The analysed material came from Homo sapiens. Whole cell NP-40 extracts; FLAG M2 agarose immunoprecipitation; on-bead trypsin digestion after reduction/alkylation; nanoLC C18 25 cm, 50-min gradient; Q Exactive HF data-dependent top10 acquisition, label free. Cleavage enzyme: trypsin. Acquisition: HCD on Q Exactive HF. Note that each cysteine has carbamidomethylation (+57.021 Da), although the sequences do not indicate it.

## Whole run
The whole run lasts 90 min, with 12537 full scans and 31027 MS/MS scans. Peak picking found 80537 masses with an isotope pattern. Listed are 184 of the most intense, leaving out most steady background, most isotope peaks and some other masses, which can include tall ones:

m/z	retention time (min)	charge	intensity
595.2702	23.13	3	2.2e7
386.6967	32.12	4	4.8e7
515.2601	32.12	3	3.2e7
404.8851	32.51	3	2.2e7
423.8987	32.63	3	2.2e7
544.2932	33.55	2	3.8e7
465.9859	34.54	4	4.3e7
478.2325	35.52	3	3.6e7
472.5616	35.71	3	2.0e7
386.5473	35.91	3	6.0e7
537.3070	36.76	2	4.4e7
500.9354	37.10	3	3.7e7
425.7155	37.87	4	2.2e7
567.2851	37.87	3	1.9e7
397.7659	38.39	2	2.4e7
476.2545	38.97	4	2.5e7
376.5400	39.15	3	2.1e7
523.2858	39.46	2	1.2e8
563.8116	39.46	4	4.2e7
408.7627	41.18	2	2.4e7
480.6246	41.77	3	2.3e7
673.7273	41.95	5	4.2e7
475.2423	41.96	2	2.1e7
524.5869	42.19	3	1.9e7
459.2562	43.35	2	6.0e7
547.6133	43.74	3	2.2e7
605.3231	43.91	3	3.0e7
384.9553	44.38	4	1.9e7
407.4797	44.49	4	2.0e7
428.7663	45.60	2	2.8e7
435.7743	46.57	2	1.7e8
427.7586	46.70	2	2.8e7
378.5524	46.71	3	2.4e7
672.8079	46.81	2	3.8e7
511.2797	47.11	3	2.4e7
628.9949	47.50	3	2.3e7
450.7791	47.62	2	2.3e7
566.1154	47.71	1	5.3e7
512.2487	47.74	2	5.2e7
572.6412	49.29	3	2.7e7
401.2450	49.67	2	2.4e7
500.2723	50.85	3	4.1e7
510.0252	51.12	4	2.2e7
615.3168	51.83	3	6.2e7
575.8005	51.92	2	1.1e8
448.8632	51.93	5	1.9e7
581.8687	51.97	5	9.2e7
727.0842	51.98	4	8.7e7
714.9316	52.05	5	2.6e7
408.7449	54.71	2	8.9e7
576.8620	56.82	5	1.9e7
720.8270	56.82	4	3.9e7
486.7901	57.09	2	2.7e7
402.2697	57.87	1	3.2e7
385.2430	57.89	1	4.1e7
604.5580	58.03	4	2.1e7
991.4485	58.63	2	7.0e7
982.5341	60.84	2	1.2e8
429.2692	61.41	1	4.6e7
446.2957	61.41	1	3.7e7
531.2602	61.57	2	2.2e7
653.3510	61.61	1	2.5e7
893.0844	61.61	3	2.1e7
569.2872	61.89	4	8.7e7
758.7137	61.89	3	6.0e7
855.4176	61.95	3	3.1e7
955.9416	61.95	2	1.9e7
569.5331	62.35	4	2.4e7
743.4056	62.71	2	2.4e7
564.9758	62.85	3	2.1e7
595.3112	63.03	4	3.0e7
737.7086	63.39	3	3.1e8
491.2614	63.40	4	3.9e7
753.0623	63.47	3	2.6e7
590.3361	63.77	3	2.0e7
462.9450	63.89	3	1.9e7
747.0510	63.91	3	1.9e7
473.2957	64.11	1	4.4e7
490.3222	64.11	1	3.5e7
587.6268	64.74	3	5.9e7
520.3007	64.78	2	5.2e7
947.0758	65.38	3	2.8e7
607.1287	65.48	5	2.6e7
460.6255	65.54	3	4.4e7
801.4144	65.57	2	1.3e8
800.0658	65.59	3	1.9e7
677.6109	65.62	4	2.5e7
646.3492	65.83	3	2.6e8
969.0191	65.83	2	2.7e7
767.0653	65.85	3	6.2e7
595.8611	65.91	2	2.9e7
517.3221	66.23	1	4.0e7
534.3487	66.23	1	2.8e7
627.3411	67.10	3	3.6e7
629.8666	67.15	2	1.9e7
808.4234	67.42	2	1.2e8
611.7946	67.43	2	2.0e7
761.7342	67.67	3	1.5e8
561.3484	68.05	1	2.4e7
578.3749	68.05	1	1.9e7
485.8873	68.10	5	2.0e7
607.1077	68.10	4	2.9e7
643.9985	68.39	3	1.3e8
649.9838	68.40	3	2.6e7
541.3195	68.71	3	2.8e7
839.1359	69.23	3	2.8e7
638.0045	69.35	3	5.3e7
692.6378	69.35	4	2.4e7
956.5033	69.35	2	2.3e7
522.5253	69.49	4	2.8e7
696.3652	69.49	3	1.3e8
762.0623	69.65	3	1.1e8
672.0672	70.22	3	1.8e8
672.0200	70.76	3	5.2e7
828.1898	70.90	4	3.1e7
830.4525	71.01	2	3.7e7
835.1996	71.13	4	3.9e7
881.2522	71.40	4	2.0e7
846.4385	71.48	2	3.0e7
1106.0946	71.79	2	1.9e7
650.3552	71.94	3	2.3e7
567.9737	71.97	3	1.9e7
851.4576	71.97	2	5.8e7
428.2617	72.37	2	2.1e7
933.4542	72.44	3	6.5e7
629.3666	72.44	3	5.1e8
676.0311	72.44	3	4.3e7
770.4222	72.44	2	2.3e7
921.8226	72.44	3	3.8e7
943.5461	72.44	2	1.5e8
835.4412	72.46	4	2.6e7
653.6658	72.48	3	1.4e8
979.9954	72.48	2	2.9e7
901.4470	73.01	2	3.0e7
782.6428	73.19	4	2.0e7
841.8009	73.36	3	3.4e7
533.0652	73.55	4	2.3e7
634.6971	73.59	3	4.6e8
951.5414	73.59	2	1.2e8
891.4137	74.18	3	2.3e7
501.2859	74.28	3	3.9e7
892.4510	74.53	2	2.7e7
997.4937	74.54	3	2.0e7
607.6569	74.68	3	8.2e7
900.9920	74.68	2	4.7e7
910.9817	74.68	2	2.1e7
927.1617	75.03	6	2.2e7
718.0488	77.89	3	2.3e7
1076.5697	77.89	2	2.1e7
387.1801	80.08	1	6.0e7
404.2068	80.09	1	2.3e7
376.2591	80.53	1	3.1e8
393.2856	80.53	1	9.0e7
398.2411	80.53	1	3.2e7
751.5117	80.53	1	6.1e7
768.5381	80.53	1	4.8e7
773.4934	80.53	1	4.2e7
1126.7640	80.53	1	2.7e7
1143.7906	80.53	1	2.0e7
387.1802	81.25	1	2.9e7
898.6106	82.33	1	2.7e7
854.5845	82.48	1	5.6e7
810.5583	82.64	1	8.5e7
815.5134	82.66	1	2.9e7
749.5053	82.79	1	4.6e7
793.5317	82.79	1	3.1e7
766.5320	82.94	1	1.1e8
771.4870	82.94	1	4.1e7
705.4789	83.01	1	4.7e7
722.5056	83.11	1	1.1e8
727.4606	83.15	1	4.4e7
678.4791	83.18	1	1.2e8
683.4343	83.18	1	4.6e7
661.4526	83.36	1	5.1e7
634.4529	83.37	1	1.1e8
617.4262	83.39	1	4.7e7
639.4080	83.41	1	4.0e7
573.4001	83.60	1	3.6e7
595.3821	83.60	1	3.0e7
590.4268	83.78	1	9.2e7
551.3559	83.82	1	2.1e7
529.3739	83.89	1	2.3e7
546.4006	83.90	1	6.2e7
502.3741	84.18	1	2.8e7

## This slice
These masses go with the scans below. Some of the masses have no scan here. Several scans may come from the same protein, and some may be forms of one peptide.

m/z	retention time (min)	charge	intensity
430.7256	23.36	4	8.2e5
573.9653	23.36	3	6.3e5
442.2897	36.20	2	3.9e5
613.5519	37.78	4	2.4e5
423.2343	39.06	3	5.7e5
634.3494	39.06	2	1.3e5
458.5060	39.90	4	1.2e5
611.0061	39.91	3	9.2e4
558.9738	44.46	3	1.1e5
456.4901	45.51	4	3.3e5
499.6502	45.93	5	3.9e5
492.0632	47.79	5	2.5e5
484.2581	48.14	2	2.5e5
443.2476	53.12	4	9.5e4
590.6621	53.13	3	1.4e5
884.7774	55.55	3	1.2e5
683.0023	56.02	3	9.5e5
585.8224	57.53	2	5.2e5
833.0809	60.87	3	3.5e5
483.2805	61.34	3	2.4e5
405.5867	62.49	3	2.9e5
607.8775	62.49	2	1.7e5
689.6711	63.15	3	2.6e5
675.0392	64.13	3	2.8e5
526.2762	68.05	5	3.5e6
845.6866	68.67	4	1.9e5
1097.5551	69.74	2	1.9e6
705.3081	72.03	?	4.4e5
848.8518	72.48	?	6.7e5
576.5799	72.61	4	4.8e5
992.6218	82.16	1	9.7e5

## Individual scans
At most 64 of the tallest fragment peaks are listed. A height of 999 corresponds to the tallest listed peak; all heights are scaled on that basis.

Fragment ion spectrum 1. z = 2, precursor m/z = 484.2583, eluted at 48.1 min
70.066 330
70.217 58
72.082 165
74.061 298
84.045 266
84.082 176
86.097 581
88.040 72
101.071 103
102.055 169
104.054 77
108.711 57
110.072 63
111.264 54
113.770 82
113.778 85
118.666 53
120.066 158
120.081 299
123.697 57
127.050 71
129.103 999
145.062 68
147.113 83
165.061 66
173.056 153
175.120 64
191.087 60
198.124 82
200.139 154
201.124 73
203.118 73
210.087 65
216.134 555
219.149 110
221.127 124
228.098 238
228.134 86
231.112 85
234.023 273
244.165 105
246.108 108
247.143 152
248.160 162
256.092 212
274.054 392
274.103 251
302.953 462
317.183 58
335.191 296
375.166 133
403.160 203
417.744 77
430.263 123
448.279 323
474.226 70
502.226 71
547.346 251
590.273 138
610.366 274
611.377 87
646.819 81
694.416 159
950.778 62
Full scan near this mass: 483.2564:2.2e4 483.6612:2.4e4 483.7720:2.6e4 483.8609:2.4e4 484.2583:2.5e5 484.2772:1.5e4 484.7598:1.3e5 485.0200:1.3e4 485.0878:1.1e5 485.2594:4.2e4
Fragment annotation:
imm(L/I): 86.097
y4: 448.279
imm(F): 120.081
imm(T): 74.061
y3: 335.191
b3: 274.103
y5: 547.346
b3-H2O: 256.092
b4-H2O: 403.160
imm(K-NH3): 84.082
y1-H2O: 102.055
imm(V): 72.082
y2: 248.160
y6: 694.416
y1: 120.066
b2: 173.056
y4-H2O: 430.263
a3: 246.108
y8-H2O 2+: 417.744
a1: 88.040
b5-H2O: 502.226
a2: 145.062
y3-H2O: 317.183
Candidate peptides:
- DGTFVISKT | 99%
From: Phosphatidylglycerophosphatase and protein-tyrosine phosphatase 1 (PTPMT1, Q8WUK0)

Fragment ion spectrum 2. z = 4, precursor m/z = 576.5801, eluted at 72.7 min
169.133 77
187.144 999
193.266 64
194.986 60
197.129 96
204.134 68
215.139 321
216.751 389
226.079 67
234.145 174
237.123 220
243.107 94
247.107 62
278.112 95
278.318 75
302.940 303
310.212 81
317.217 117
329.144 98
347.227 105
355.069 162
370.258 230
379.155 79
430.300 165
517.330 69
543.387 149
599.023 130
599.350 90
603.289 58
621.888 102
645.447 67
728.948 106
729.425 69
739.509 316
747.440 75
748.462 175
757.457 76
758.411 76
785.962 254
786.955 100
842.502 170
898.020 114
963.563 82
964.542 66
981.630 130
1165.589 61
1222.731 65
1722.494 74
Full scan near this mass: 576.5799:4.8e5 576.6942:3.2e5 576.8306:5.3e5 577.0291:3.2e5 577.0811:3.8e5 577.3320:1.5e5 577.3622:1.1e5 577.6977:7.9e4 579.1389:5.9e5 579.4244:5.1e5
Fragment annotation:
a2: 187.144
b2: 215.139
y14 2+: 785.962
y2: 234.145
y15 2+: 842.502
y16-NH3 2+: 898.020
y13 2+: 728.948
y3: 347.227
y11 2+: 621.888
int(NDV): 329.144
b2-H2O: 197.129
y17 2+: 963.563
y5: 517.330
b5-NH3: 603.289
Candidate peptides:
- LTYNQINDVIKEINKAVISK | 90%
From: SKA complex subunit 1 (SKA1, Q96BD8)

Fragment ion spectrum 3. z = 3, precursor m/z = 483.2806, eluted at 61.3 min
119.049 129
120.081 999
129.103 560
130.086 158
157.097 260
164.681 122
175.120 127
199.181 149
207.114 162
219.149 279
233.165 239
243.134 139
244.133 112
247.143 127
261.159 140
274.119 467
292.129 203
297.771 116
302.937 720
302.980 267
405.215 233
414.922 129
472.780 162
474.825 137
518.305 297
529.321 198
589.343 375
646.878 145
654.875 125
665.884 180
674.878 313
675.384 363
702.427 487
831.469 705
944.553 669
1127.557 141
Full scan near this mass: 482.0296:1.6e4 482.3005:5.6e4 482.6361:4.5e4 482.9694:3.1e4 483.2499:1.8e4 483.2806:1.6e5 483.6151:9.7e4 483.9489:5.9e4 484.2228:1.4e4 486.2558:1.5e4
Fragment annotation:
imm(F): 120.081
y7: 831.469
y8: 944.553
a2: 129.103
y6: 702.427
int(GSF-H2O): 274.119
y5: 589.343
y12 2+ isotope: 675.384
y12 2+: 674.878
y4: 518.305
b2: 157.097
int(FI-CO): 233.165
int(GSFI): 405.215
int(GSF): 292.129
y9 2+: 529.321
y12-H2O 2+: 665.884
y8 2+: 472.780
y1-NH3: 130.086
int(FI): 261.159
int(IE): 243.134
b3: 244.133
Candidate peptides:
- VGSFIIELASQRK | 99%
From: MAX gene-associated protein (MGA, Q8IWI9)

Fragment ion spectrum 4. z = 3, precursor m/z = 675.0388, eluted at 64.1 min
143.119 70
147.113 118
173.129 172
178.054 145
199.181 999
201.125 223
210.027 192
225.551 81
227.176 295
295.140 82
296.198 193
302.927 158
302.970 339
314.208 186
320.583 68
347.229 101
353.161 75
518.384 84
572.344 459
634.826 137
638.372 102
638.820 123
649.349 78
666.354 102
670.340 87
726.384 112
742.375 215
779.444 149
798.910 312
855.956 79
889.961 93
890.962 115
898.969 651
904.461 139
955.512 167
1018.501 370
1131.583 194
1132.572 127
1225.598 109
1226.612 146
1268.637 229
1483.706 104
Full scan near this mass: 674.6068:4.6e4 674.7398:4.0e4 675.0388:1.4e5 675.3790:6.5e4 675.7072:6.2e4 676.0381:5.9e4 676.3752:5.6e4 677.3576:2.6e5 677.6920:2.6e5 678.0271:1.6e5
Fragment annotation:
a2: 199.181
y16 2+: 898.969
y5: 572.344
y9: 1018.501
y14 2+: 798.910
b2: 227.176
y11: 1268.637
int(LS): 201.125
y13 2+: 742.375
y10: 1131.583
b3-H2O: 296.198
b3: 314.208
int(LS-CO): 173.129
y17 2+: 955.512
y8: 904.461
y11 2+: 634.826
y1: 147.113
b13 2+: 726.384
y3: 347.229
y16-H2O 2+: 889.961
Candidate peptides:
- ILSILSQHINSNMPQSLK | 99%
From: MAX gene-associated protein (MGA, Q8IWI9)

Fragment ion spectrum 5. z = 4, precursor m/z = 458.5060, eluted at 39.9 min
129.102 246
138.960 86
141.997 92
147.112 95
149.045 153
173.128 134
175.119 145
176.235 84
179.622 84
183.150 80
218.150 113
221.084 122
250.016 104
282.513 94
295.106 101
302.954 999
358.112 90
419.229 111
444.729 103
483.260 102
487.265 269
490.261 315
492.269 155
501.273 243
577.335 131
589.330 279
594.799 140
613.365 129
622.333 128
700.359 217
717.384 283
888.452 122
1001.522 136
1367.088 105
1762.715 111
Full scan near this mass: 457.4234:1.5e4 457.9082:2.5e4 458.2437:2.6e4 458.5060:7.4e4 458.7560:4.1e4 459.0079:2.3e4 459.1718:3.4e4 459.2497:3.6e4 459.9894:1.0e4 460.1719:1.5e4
Fragment annotation:
y5: 490.261
y7: 717.384
y6: 589.330
y1-H2O: 129.102
b10 2+: 501.273
y7-NH3: 700.359
b10-H2O 2+: 492.269
b10: 1001.522
b9: 888.452
y2: 218.150
y4: 419.229
b9 2+: 444.729
y1: 147.112
Candidate peptides:
- RKPSSSTSGLIQVASNAK | 90%
From: MAX gene-associated protein (MGA, Q8IWI9)

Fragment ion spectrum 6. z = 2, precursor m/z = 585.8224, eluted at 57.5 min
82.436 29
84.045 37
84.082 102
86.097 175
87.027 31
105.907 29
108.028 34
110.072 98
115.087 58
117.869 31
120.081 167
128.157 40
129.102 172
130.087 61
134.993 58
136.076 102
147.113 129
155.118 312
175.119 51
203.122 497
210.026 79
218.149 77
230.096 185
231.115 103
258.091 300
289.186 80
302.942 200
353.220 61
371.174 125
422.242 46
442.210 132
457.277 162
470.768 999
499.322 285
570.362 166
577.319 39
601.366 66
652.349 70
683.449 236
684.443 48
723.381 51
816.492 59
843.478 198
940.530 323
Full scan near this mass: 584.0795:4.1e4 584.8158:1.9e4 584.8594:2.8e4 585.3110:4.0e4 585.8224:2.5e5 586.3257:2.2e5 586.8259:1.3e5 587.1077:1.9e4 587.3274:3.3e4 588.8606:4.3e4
Fragment annotation:
y9 2+: 470.768
a2: 203.122
y9: 940.530
int(PC): 258.091
y5: 499.322
y7: 683.449
y8: 843.478
int(PC-CO): 230.096
imm(L/I): 86.097
y1-H2O: 129.102
y6: 570.362
int(PCLA): 442.210
y1: 147.113
int(PCL): 371.174
b2: 231.115
imm(K-NH3): 84.082
y3: 289.186
y2: 218.149
int(PCLAPI): 652.349
y1-NH3: 130.087
int(APIA): 353.220
y8 2+: 422.242
Candidate peptides:
- VMPCLAPIAAK | 99%
From: MAX gene-associated protein (MGA, Q8IWI9)

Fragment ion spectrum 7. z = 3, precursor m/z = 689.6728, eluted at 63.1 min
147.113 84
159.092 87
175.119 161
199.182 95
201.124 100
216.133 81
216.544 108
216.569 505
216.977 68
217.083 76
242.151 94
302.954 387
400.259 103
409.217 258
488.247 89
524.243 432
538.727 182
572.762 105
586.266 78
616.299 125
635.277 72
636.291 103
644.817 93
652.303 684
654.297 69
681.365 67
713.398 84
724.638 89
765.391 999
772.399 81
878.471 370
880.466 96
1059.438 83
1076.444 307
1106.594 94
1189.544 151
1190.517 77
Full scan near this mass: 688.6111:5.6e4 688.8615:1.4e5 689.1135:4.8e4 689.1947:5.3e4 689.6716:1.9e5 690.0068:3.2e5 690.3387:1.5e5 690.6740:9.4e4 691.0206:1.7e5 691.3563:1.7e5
Fragment annotation:
y6: 765.391
y5: 652.303
y4: 524.243
y7: 878.471
b10: 1076.444
y3: 409.217
b10 2+: 538.727
y1: 175.119
b11: 1189.544
b6: 616.299
y9: 1106.594
int(LQ): 242.151
b5: 488.247
b10-NH3: 1059.438
int(SK): 216.133
b14 2+: 772.399
b11-H2O 2+: 586.266
int(SE): 217.083
y5-NH3: 635.277
Candidate peptides:
- GSSKQQSEEDLLLQDFSR | 99%
From: Translocon-associated protein subunit gamma (SSR3, Q9UNL2)

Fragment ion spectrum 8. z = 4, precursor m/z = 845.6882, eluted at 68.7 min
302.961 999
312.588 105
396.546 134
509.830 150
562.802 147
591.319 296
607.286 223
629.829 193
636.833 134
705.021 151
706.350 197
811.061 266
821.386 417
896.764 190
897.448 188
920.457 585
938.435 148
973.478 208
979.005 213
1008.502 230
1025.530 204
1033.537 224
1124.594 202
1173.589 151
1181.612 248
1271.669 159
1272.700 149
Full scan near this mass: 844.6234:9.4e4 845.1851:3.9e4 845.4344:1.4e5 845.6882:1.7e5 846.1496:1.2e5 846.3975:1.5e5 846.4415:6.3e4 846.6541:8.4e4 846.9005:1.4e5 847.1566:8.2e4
Fragment annotation:
y8: 920.457
y7: 821.386
b10-NH3: 1008.502
y9: 1033.537
y5: 607.286
b19 2+: 979.005
b10: 1025.530
b11: 1124.594
y6: 706.350
y11 2+: 629.829
b12: 1271.669
b11 2+: 562.802
Candidate peptides:
- DGRVTLGPTQVFLANKDSGYPQIVDVSNMQK at M+2 | 90%
From: MAX gene-associated protein (MGA, Q8IWI9)

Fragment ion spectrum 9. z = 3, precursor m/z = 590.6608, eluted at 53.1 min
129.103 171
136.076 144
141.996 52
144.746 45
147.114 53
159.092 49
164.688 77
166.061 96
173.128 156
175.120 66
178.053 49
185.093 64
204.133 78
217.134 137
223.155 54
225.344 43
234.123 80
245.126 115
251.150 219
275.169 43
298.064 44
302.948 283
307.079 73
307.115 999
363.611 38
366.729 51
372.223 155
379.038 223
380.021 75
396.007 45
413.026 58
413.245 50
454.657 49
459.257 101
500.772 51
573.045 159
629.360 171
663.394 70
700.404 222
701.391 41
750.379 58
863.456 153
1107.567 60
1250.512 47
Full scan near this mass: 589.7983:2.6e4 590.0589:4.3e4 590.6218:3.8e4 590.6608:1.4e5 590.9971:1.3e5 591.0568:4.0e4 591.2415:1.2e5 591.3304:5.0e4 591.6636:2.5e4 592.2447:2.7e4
Fragment annotation:
y8: 700.404
b2: 251.150
y7: 629.360
y1-H2O: 129.103
y4: 372.223
y9: 863.456
imm(Y): 136.076
y5: 459.257
y2: 204.133
b7: 663.394
y11: 1107.567
a2: 223.155
y1: 147.114
y3: 275.169
Candidate peptides:
- LHGGKGLPFYAGLSPAGK | 99%
From: MAX gene-associated protein (MGA, Q8IWI9)

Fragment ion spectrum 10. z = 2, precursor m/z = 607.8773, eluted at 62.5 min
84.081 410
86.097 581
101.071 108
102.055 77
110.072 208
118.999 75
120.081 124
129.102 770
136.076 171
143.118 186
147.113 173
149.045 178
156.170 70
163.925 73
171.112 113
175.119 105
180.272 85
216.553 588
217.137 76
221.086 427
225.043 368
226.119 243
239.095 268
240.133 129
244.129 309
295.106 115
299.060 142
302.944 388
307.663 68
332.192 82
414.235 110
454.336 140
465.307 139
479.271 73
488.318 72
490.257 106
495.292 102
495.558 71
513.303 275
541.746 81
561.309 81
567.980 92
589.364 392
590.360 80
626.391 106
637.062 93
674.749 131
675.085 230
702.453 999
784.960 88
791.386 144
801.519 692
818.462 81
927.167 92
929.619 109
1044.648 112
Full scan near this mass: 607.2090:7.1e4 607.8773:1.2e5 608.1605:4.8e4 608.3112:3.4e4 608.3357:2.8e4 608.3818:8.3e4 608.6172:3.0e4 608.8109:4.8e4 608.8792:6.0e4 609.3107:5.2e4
Fragment annotation:
y6: 702.453
y7: 801.519
imm(L/I): 86.097
imm(K-NH3): 84.081
y5: 589.364
b5: 513.303
a2: 143.118
y8 2+: 465.307
b2: 171.112
y9: 1044.648
b4: 414.235
y8: 929.619
b6: 626.391
y1: 175.119
b5-H2O: 495.292
y4: 488.318
Candidate peptides:
- GLDKVITVLTR | 99%
From: Maternal embryonic leucine zipper kinase (MELK, Q14680)

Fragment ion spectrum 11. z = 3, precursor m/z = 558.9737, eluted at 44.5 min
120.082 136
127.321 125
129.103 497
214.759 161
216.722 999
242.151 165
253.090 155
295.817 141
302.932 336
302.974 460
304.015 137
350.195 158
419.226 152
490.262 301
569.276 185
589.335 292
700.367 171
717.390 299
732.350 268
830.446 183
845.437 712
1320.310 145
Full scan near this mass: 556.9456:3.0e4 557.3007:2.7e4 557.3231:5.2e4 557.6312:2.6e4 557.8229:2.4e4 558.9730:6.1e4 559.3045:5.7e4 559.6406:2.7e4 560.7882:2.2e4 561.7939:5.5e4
Relative to scan 5, this peptide measures about 156.10 Da lighter. The peaks in common include scan 5's y4, y5, y6 and y7. Shifted by that mass: scan 5's b9 to 732.350 (b8 here), b10 to 845.437 (b9 here).
Fragment annotation:
b9: 845.437
y1-H2O: 129.103
y5: 490.262
y7: 717.390
y6: 589.335
b8: 732.350
y7-NH3: 700.367
y7-H2O 2+: 350.195
y4: 419.226
Candidate peptides:
- KPSSSTSGLIQVASNAK | 90%
From: MAX gene-associated protein (MGA, Q8IWI9)

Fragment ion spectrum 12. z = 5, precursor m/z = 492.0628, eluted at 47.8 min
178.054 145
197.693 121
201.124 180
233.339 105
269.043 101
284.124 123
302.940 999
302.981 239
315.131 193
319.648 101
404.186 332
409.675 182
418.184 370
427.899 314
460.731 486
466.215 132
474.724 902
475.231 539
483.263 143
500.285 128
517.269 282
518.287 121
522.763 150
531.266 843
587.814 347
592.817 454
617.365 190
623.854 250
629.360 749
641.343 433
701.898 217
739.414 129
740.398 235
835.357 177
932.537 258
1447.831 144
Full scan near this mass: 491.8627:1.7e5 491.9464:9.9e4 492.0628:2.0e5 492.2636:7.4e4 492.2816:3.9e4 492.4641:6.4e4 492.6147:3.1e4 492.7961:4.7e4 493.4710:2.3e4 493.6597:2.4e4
Fragment annotation:
b9 2+: 474.724
b10 2+: 531.266
y5: 629.360
y10 2+: 592.817
y11 2+: 641.343
b8 2+: 418.184
b11 2+: 587.814
y11 3+: 427.899
y6-NH3: 740.398
int(GEQ): 315.131
b8-NH3 2+: 409.675
b8: 835.357
b9-NH3 2+: 466.215
y6-H2O: 739.414
int(PGE): 284.124
Candidate peptides:
- GNGHFQGHLLLPGEQIQPKQEK at M+1 | 90%
From: MAX gene-associated protein (MGA, Q8IWI9)

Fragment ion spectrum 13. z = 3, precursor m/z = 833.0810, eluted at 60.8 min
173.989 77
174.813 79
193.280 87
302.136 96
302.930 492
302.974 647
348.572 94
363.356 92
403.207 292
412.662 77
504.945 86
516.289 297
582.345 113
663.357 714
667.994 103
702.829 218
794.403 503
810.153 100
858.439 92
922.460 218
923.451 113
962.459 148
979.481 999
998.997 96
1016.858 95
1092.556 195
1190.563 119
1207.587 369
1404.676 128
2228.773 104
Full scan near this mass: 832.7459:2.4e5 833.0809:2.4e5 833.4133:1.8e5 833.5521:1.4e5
Fragment annotation:
y8: 979.481
y5: 663.357
y6: 794.403
y10: 1207.587
y4: 516.289
y3: 403.207
b14 2+: 702.829
y7: 922.460
y9: 1092.556
y8-NH3: 962.459
b14: 1404.676
b12: 1190.563
int(SVD): 302.136
b8: 858.439
Candidate peptides:
- ISKQQEGSSASSVDLGQMFINNR at M+1 | 90%
From: MAX gene-associated protein (MGA, Q8IWI9)

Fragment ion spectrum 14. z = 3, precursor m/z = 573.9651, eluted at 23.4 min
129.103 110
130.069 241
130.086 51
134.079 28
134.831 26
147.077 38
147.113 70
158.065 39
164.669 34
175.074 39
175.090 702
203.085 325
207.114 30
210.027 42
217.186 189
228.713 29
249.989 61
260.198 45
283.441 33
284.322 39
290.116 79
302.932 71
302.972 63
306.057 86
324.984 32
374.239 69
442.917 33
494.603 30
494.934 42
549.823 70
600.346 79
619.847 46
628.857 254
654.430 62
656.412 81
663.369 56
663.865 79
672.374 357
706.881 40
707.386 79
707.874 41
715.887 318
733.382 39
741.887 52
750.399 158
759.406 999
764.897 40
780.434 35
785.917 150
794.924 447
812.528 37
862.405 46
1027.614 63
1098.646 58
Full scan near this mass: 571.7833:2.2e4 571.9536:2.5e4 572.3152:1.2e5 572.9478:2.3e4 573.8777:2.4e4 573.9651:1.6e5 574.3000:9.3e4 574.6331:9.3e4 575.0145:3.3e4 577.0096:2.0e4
Fragment annotation:
y15 2+: 759.406
a2: 175.090
y16 2+: 794.924
y13 2+: 672.374
b2: 203.085
y14 2+: 715.887
y12 2+: 628.857
y15-H2O 2+: 750.399
y16-H2O 2+: 785.917
y1-H2O: 129.103
y6: 656.412
y13-NH3 2+: 663.865
b3: 290.116
y11 2+: 600.346
y1: 147.113
y10 2+: 549.823
y3: 374.239
y10: 1098.646
y13-H2O 2+: 663.369
y1-NH3: 130.086
y12-H2O 2+: 619.847
y2: 260.198
y14-H2O 2+: 706.881
Candidate peptides:
- MASSSGTATNRPGKNLK | 99%
From: MAX gene-associated protein (MGA, Q8IWI9)

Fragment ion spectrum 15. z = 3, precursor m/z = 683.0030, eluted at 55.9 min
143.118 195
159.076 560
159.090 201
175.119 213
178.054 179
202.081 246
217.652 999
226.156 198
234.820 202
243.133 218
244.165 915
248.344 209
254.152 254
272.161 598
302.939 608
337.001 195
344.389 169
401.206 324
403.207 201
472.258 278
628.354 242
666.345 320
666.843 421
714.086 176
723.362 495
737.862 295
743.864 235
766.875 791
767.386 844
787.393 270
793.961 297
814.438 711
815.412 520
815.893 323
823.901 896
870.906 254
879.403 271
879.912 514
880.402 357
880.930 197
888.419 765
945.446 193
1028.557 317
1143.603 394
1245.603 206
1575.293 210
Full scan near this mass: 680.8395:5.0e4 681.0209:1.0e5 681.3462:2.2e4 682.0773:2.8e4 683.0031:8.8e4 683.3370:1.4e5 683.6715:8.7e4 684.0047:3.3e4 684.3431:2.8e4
Fragment annotation:
y2: 244.165
y14 2+: 823.901
y13 2+: 766.875
y15 2+: 888.419
y6: 814.438
b3: 272.161
b2: 159.076
y15-NH3 2+: 879.912
y12 2+: 723.362
y11 2+ isotope: 666.843
y9: 1143.603
b4: 401.206
y11 2+: 666.345
y8: 1028.557
y4: 472.258
y15-H2O 2+: 879.403
b3-H2O: 254.152
int(NS): 202.081
y5: 628.354
int(LE): 243.133
imm(W): 159.090
y2-H2O: 226.156
Candidate peptides:
- TGLENSNSTDTLWRPMPK | 99%
From: MAX gene-associated protein (MGA, Q8IWI9)

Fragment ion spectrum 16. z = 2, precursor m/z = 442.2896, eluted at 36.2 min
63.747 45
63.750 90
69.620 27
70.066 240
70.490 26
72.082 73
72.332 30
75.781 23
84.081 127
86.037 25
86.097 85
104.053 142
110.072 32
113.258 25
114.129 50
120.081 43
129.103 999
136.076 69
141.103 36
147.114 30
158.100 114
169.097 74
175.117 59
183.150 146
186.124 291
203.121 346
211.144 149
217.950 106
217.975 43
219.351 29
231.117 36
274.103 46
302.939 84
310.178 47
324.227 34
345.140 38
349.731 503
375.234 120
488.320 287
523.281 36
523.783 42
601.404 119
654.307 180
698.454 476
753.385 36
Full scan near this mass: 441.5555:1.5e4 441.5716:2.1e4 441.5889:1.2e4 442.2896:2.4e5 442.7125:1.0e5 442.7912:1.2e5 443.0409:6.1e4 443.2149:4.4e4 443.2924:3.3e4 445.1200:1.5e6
Fragment annotation:
y6 2+: 349.731
y6: 698.454
b2: 186.124
y4: 488.320
imm(P): 70.066
imm(K-NH3): 84.081
y3: 375.234
y5: 601.404
imm(L/I): 86.097
b2-NH3: 169.097
y1: 175.117
int(PLI): 324.227
Candidate peptides:
- GKPLILSR | 99%
From: MAX gene-associated protein (MGA, Q8IWI9)

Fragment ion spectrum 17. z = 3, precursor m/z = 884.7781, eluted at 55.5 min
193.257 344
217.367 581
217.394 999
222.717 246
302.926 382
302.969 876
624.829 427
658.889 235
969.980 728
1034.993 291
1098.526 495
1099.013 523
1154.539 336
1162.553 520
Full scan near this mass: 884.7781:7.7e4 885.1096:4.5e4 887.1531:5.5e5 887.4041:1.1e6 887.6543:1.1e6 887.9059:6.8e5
Fragment annotation:
y18 2+: 969.980
y21 2+: 1162.553
y20 2+: 1098.526
y10 2+: 624.829
Candidate peptides:
- ISKQQEGSSASSVDLGQMFINNRR | 60%
- something unlisted | 40%
From: MAX gene-associated protein (MGA, Q8IWI9), if the peptide is right

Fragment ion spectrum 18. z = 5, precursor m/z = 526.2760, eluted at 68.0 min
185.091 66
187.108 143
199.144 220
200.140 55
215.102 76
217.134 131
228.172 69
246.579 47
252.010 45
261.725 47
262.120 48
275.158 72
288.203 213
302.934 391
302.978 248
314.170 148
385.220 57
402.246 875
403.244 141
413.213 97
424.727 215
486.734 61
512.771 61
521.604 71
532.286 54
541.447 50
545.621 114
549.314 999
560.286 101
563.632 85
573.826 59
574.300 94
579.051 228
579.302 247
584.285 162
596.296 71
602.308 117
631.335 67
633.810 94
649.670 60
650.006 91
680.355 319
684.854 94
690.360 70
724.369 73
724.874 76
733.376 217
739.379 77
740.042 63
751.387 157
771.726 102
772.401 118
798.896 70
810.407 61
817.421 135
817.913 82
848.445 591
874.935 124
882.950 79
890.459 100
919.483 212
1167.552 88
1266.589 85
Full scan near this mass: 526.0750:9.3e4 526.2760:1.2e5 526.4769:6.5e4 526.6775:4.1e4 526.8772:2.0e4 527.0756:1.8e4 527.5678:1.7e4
Fragment annotation: nothing assigned
Candidate peptides: not identified

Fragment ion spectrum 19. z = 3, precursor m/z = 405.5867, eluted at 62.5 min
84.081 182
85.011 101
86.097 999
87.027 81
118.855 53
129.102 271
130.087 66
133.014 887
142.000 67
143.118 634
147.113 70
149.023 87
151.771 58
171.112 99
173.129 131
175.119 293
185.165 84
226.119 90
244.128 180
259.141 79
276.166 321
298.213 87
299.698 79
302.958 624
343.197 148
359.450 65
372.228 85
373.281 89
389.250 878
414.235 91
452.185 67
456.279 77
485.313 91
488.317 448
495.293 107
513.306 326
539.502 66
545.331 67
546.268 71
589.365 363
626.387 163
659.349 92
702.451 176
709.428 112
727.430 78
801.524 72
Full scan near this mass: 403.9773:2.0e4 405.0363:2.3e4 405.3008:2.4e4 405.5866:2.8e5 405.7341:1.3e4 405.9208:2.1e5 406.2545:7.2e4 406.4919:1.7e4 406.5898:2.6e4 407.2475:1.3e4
Same neutral mass as scan 10, in a different charge state and at about the same time. Shared peaks include that scan's b4, b5, b6, y1, y4, y5, y6 and y7.
Fragment annotation:
imm(L/I): 86.097
y3: 389.250
a2: 143.118
y4: 488.317
y5: 589.365
b5: 513.306
y2: 276.166
y1: 175.119
imm(K-NH3): 84.081
int(DK): 244.128
y6: 702.451
b6: 626.387
int(DKV): 343.197
b7-H2O: 709.428
b5-H2O: 495.293
b2: 171.112
b4: 414.235
y3-NH3: 372.228
y2-NH3: 259.141
b7: 727.430
int(LDKV): 456.279
y7: 801.524
Candidate peptides:
- GLDKVITVLTR | 99%
From: Maternal embryonic leucine zipper kinase (MELK, Q14680)

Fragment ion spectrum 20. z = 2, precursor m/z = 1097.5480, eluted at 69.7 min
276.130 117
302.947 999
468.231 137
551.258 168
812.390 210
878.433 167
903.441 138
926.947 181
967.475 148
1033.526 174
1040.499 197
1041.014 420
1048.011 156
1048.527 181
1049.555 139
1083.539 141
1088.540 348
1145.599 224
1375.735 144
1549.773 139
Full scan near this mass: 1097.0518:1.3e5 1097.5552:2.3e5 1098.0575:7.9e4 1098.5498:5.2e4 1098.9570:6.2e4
Fragment annotation: nothing assigned
Candidate peptides: not identified

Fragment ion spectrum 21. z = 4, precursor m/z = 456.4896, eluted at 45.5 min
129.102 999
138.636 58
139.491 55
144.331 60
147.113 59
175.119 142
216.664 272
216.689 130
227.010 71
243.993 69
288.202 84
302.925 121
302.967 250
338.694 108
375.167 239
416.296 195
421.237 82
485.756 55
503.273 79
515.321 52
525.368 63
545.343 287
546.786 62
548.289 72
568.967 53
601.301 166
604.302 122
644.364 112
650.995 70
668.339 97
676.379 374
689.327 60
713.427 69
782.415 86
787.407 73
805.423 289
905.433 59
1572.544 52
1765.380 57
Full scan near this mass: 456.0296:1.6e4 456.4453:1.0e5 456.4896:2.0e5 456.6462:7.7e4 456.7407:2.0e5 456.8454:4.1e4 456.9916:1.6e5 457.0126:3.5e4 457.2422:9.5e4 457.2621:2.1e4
Fragment annotation:
y1-H2O: 129.102
y5: 676.379
y6: 805.423
y4: 545.343
b3: 375.167
y3: 416.296
y10 2+: 604.302
y5 2+: 338.694
y11 2+: 668.339
y13 2+: 782.415
y8 2+: 503.273
y6-H2O: 787.407
y9 2+: 546.786
y1: 147.113
b8: 905.433
Candidate peptides:
- MKDLKDSSIEMELRK | 99%
From: MAX gene-associated protein (MGA, Q8IWI9)

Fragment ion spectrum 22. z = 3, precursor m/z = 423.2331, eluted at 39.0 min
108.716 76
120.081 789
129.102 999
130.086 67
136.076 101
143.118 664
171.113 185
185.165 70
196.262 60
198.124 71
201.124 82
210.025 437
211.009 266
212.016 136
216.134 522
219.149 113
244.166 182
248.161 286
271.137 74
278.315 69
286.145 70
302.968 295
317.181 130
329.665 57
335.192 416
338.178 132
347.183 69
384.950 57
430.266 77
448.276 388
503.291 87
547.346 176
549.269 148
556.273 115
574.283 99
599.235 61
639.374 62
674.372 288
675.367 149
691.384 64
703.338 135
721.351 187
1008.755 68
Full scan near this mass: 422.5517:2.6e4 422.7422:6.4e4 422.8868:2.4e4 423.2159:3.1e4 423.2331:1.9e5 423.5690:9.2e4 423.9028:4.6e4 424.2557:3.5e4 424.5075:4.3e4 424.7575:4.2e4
Against scan 1, the neutral mass is about 300.18 Da heavier. Recurring here: that scan's y2, y3, y4 and y5. Moved by the same mass: scan 1's b3 to 574.283 (b6 here).
Fragment annotation:
imm(F): 120.081
y3: 335.192
y4: 448.276
y2: 248.161
b7: 721.351
y5: 547.346
b7-H2O: 703.338
y3-H2O: 317.181
b6-H2O: 556.273
b6: 574.283
y4-H2O: 430.266
Candidate peptides:
- ATKDGTFVISKT | 90%
From: Phosphatidylglycerophosphatase and protein-tyrosine phosphatase 1 (PTPMT1, Q8WUK0)

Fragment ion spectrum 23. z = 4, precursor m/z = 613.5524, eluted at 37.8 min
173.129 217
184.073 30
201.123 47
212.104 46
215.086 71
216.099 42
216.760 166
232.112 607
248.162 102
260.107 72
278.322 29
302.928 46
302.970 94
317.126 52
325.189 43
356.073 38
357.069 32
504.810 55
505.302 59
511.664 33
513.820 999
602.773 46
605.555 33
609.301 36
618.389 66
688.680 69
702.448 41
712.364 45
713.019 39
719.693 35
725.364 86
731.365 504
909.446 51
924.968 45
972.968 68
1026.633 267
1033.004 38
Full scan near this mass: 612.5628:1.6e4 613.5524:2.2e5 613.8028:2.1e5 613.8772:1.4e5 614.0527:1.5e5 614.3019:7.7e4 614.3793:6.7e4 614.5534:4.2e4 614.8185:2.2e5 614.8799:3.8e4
Fragment annotation:
a2: 232.112
y19 3+: 731.365
y2: 248.162
b2: 260.107
y17 3+: 688.680
y5: 618.389
y4: 505.302
b3: 317.126
y18 3+: 712.364
y15 2+: 924.968
int(GAS): 216.099
parent-NH3 4+: 609.301
Candidate peptides:
- CVGASQECKKEADEQLIKETK | 90%
From: MAX gene-associated protein (MGA, Q8IWI9)

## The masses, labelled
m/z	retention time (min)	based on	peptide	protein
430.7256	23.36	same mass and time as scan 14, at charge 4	MASSSGTATNRPGKNLK	MGA
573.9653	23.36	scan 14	MASSSGTATNRPGKNLK	MGA
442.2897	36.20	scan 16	GKPLILSR	MGA
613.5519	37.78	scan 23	CVGASQECKKEADEQLIKETK	MGA
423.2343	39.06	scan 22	ATKDGTFVISKT	PTPMT1
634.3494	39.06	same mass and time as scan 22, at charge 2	ATKDGTFVISKT	PTPMT1
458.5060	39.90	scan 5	RKPSSSTSGLIQVASNAK	MGA
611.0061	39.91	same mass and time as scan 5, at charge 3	RKPSSSTSGLIQVASNAK	MGA
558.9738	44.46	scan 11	KPSSSTSGLIQVASNAK	MGA
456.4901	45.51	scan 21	MKDLKDSSIEMELRK	MGA
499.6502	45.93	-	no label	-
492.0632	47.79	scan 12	GNGHFQGHLLLPGEQIQPKQEK at M+1	MGA
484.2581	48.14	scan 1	DGTFVISKT	PTPMT1
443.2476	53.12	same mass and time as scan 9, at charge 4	LHGGKGLPFYAGLSPAGK	MGA
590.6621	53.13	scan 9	LHGGKGLPFYAGLSPAGK	MGA
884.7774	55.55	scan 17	ISKQQEGSSASSVDLGQMFINNRR (uncertain)	MGA, if the peptide is right
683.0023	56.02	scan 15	TGLENSNSTDTLWRPMPK	MGA
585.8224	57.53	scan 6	VMPCLAPIAAK	MGA
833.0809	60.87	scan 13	ISKQQEGSSASSVDLGQMFINNR at M+1	MGA
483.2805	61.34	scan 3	VGSFIIELASQRK	MGA
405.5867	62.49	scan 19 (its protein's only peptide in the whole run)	GLDKVITVLTR	MELK (rests on one peptide)
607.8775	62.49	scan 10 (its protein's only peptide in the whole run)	GLDKVITVLTR	MELK (rests on one peptide)
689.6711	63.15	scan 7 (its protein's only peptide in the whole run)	GSSKQQSEEDLLLQDFSR	SSR3 (rests on one peptide)
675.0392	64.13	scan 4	ILSILSQHINSNMPQSLK	MGA
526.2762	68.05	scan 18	no label	-
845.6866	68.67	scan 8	DGRVTLGPTQVFLANKDSGYPQIVDVSNMQK at M+2	MGA
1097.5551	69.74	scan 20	no label	-
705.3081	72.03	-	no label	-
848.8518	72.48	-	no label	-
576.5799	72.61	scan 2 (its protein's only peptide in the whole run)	LTYNQINDVIKEINKAVISK	SKA1 (rests on one peptide)
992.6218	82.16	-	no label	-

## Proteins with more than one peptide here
- Scans 1 and 22: 2 peptides of Phosphatidylglycerophosphatase and protein-tyrosine phosphatase 1 (PTPMT1, Q8WUK0). These scans cover residues 190-201 of its 201 residues.
- Scans 3, 4, 5, 6, 8, 9, 11, 12, 13, 14, 15, 16, 21 and 23: 14 peptides of MAX gene-associated protein (MGA, Q8IWI9). These scans cover residues 1351-1381, 1444-1461, 1467-1484, 1503-1519, 2186-2206, 2266-2287, 2544-2566, 2568-2575, 2708-2738, 2780-2794, 2971-2988 and 3010-3020 of its 3065 residues. Scan 17 may belong here too.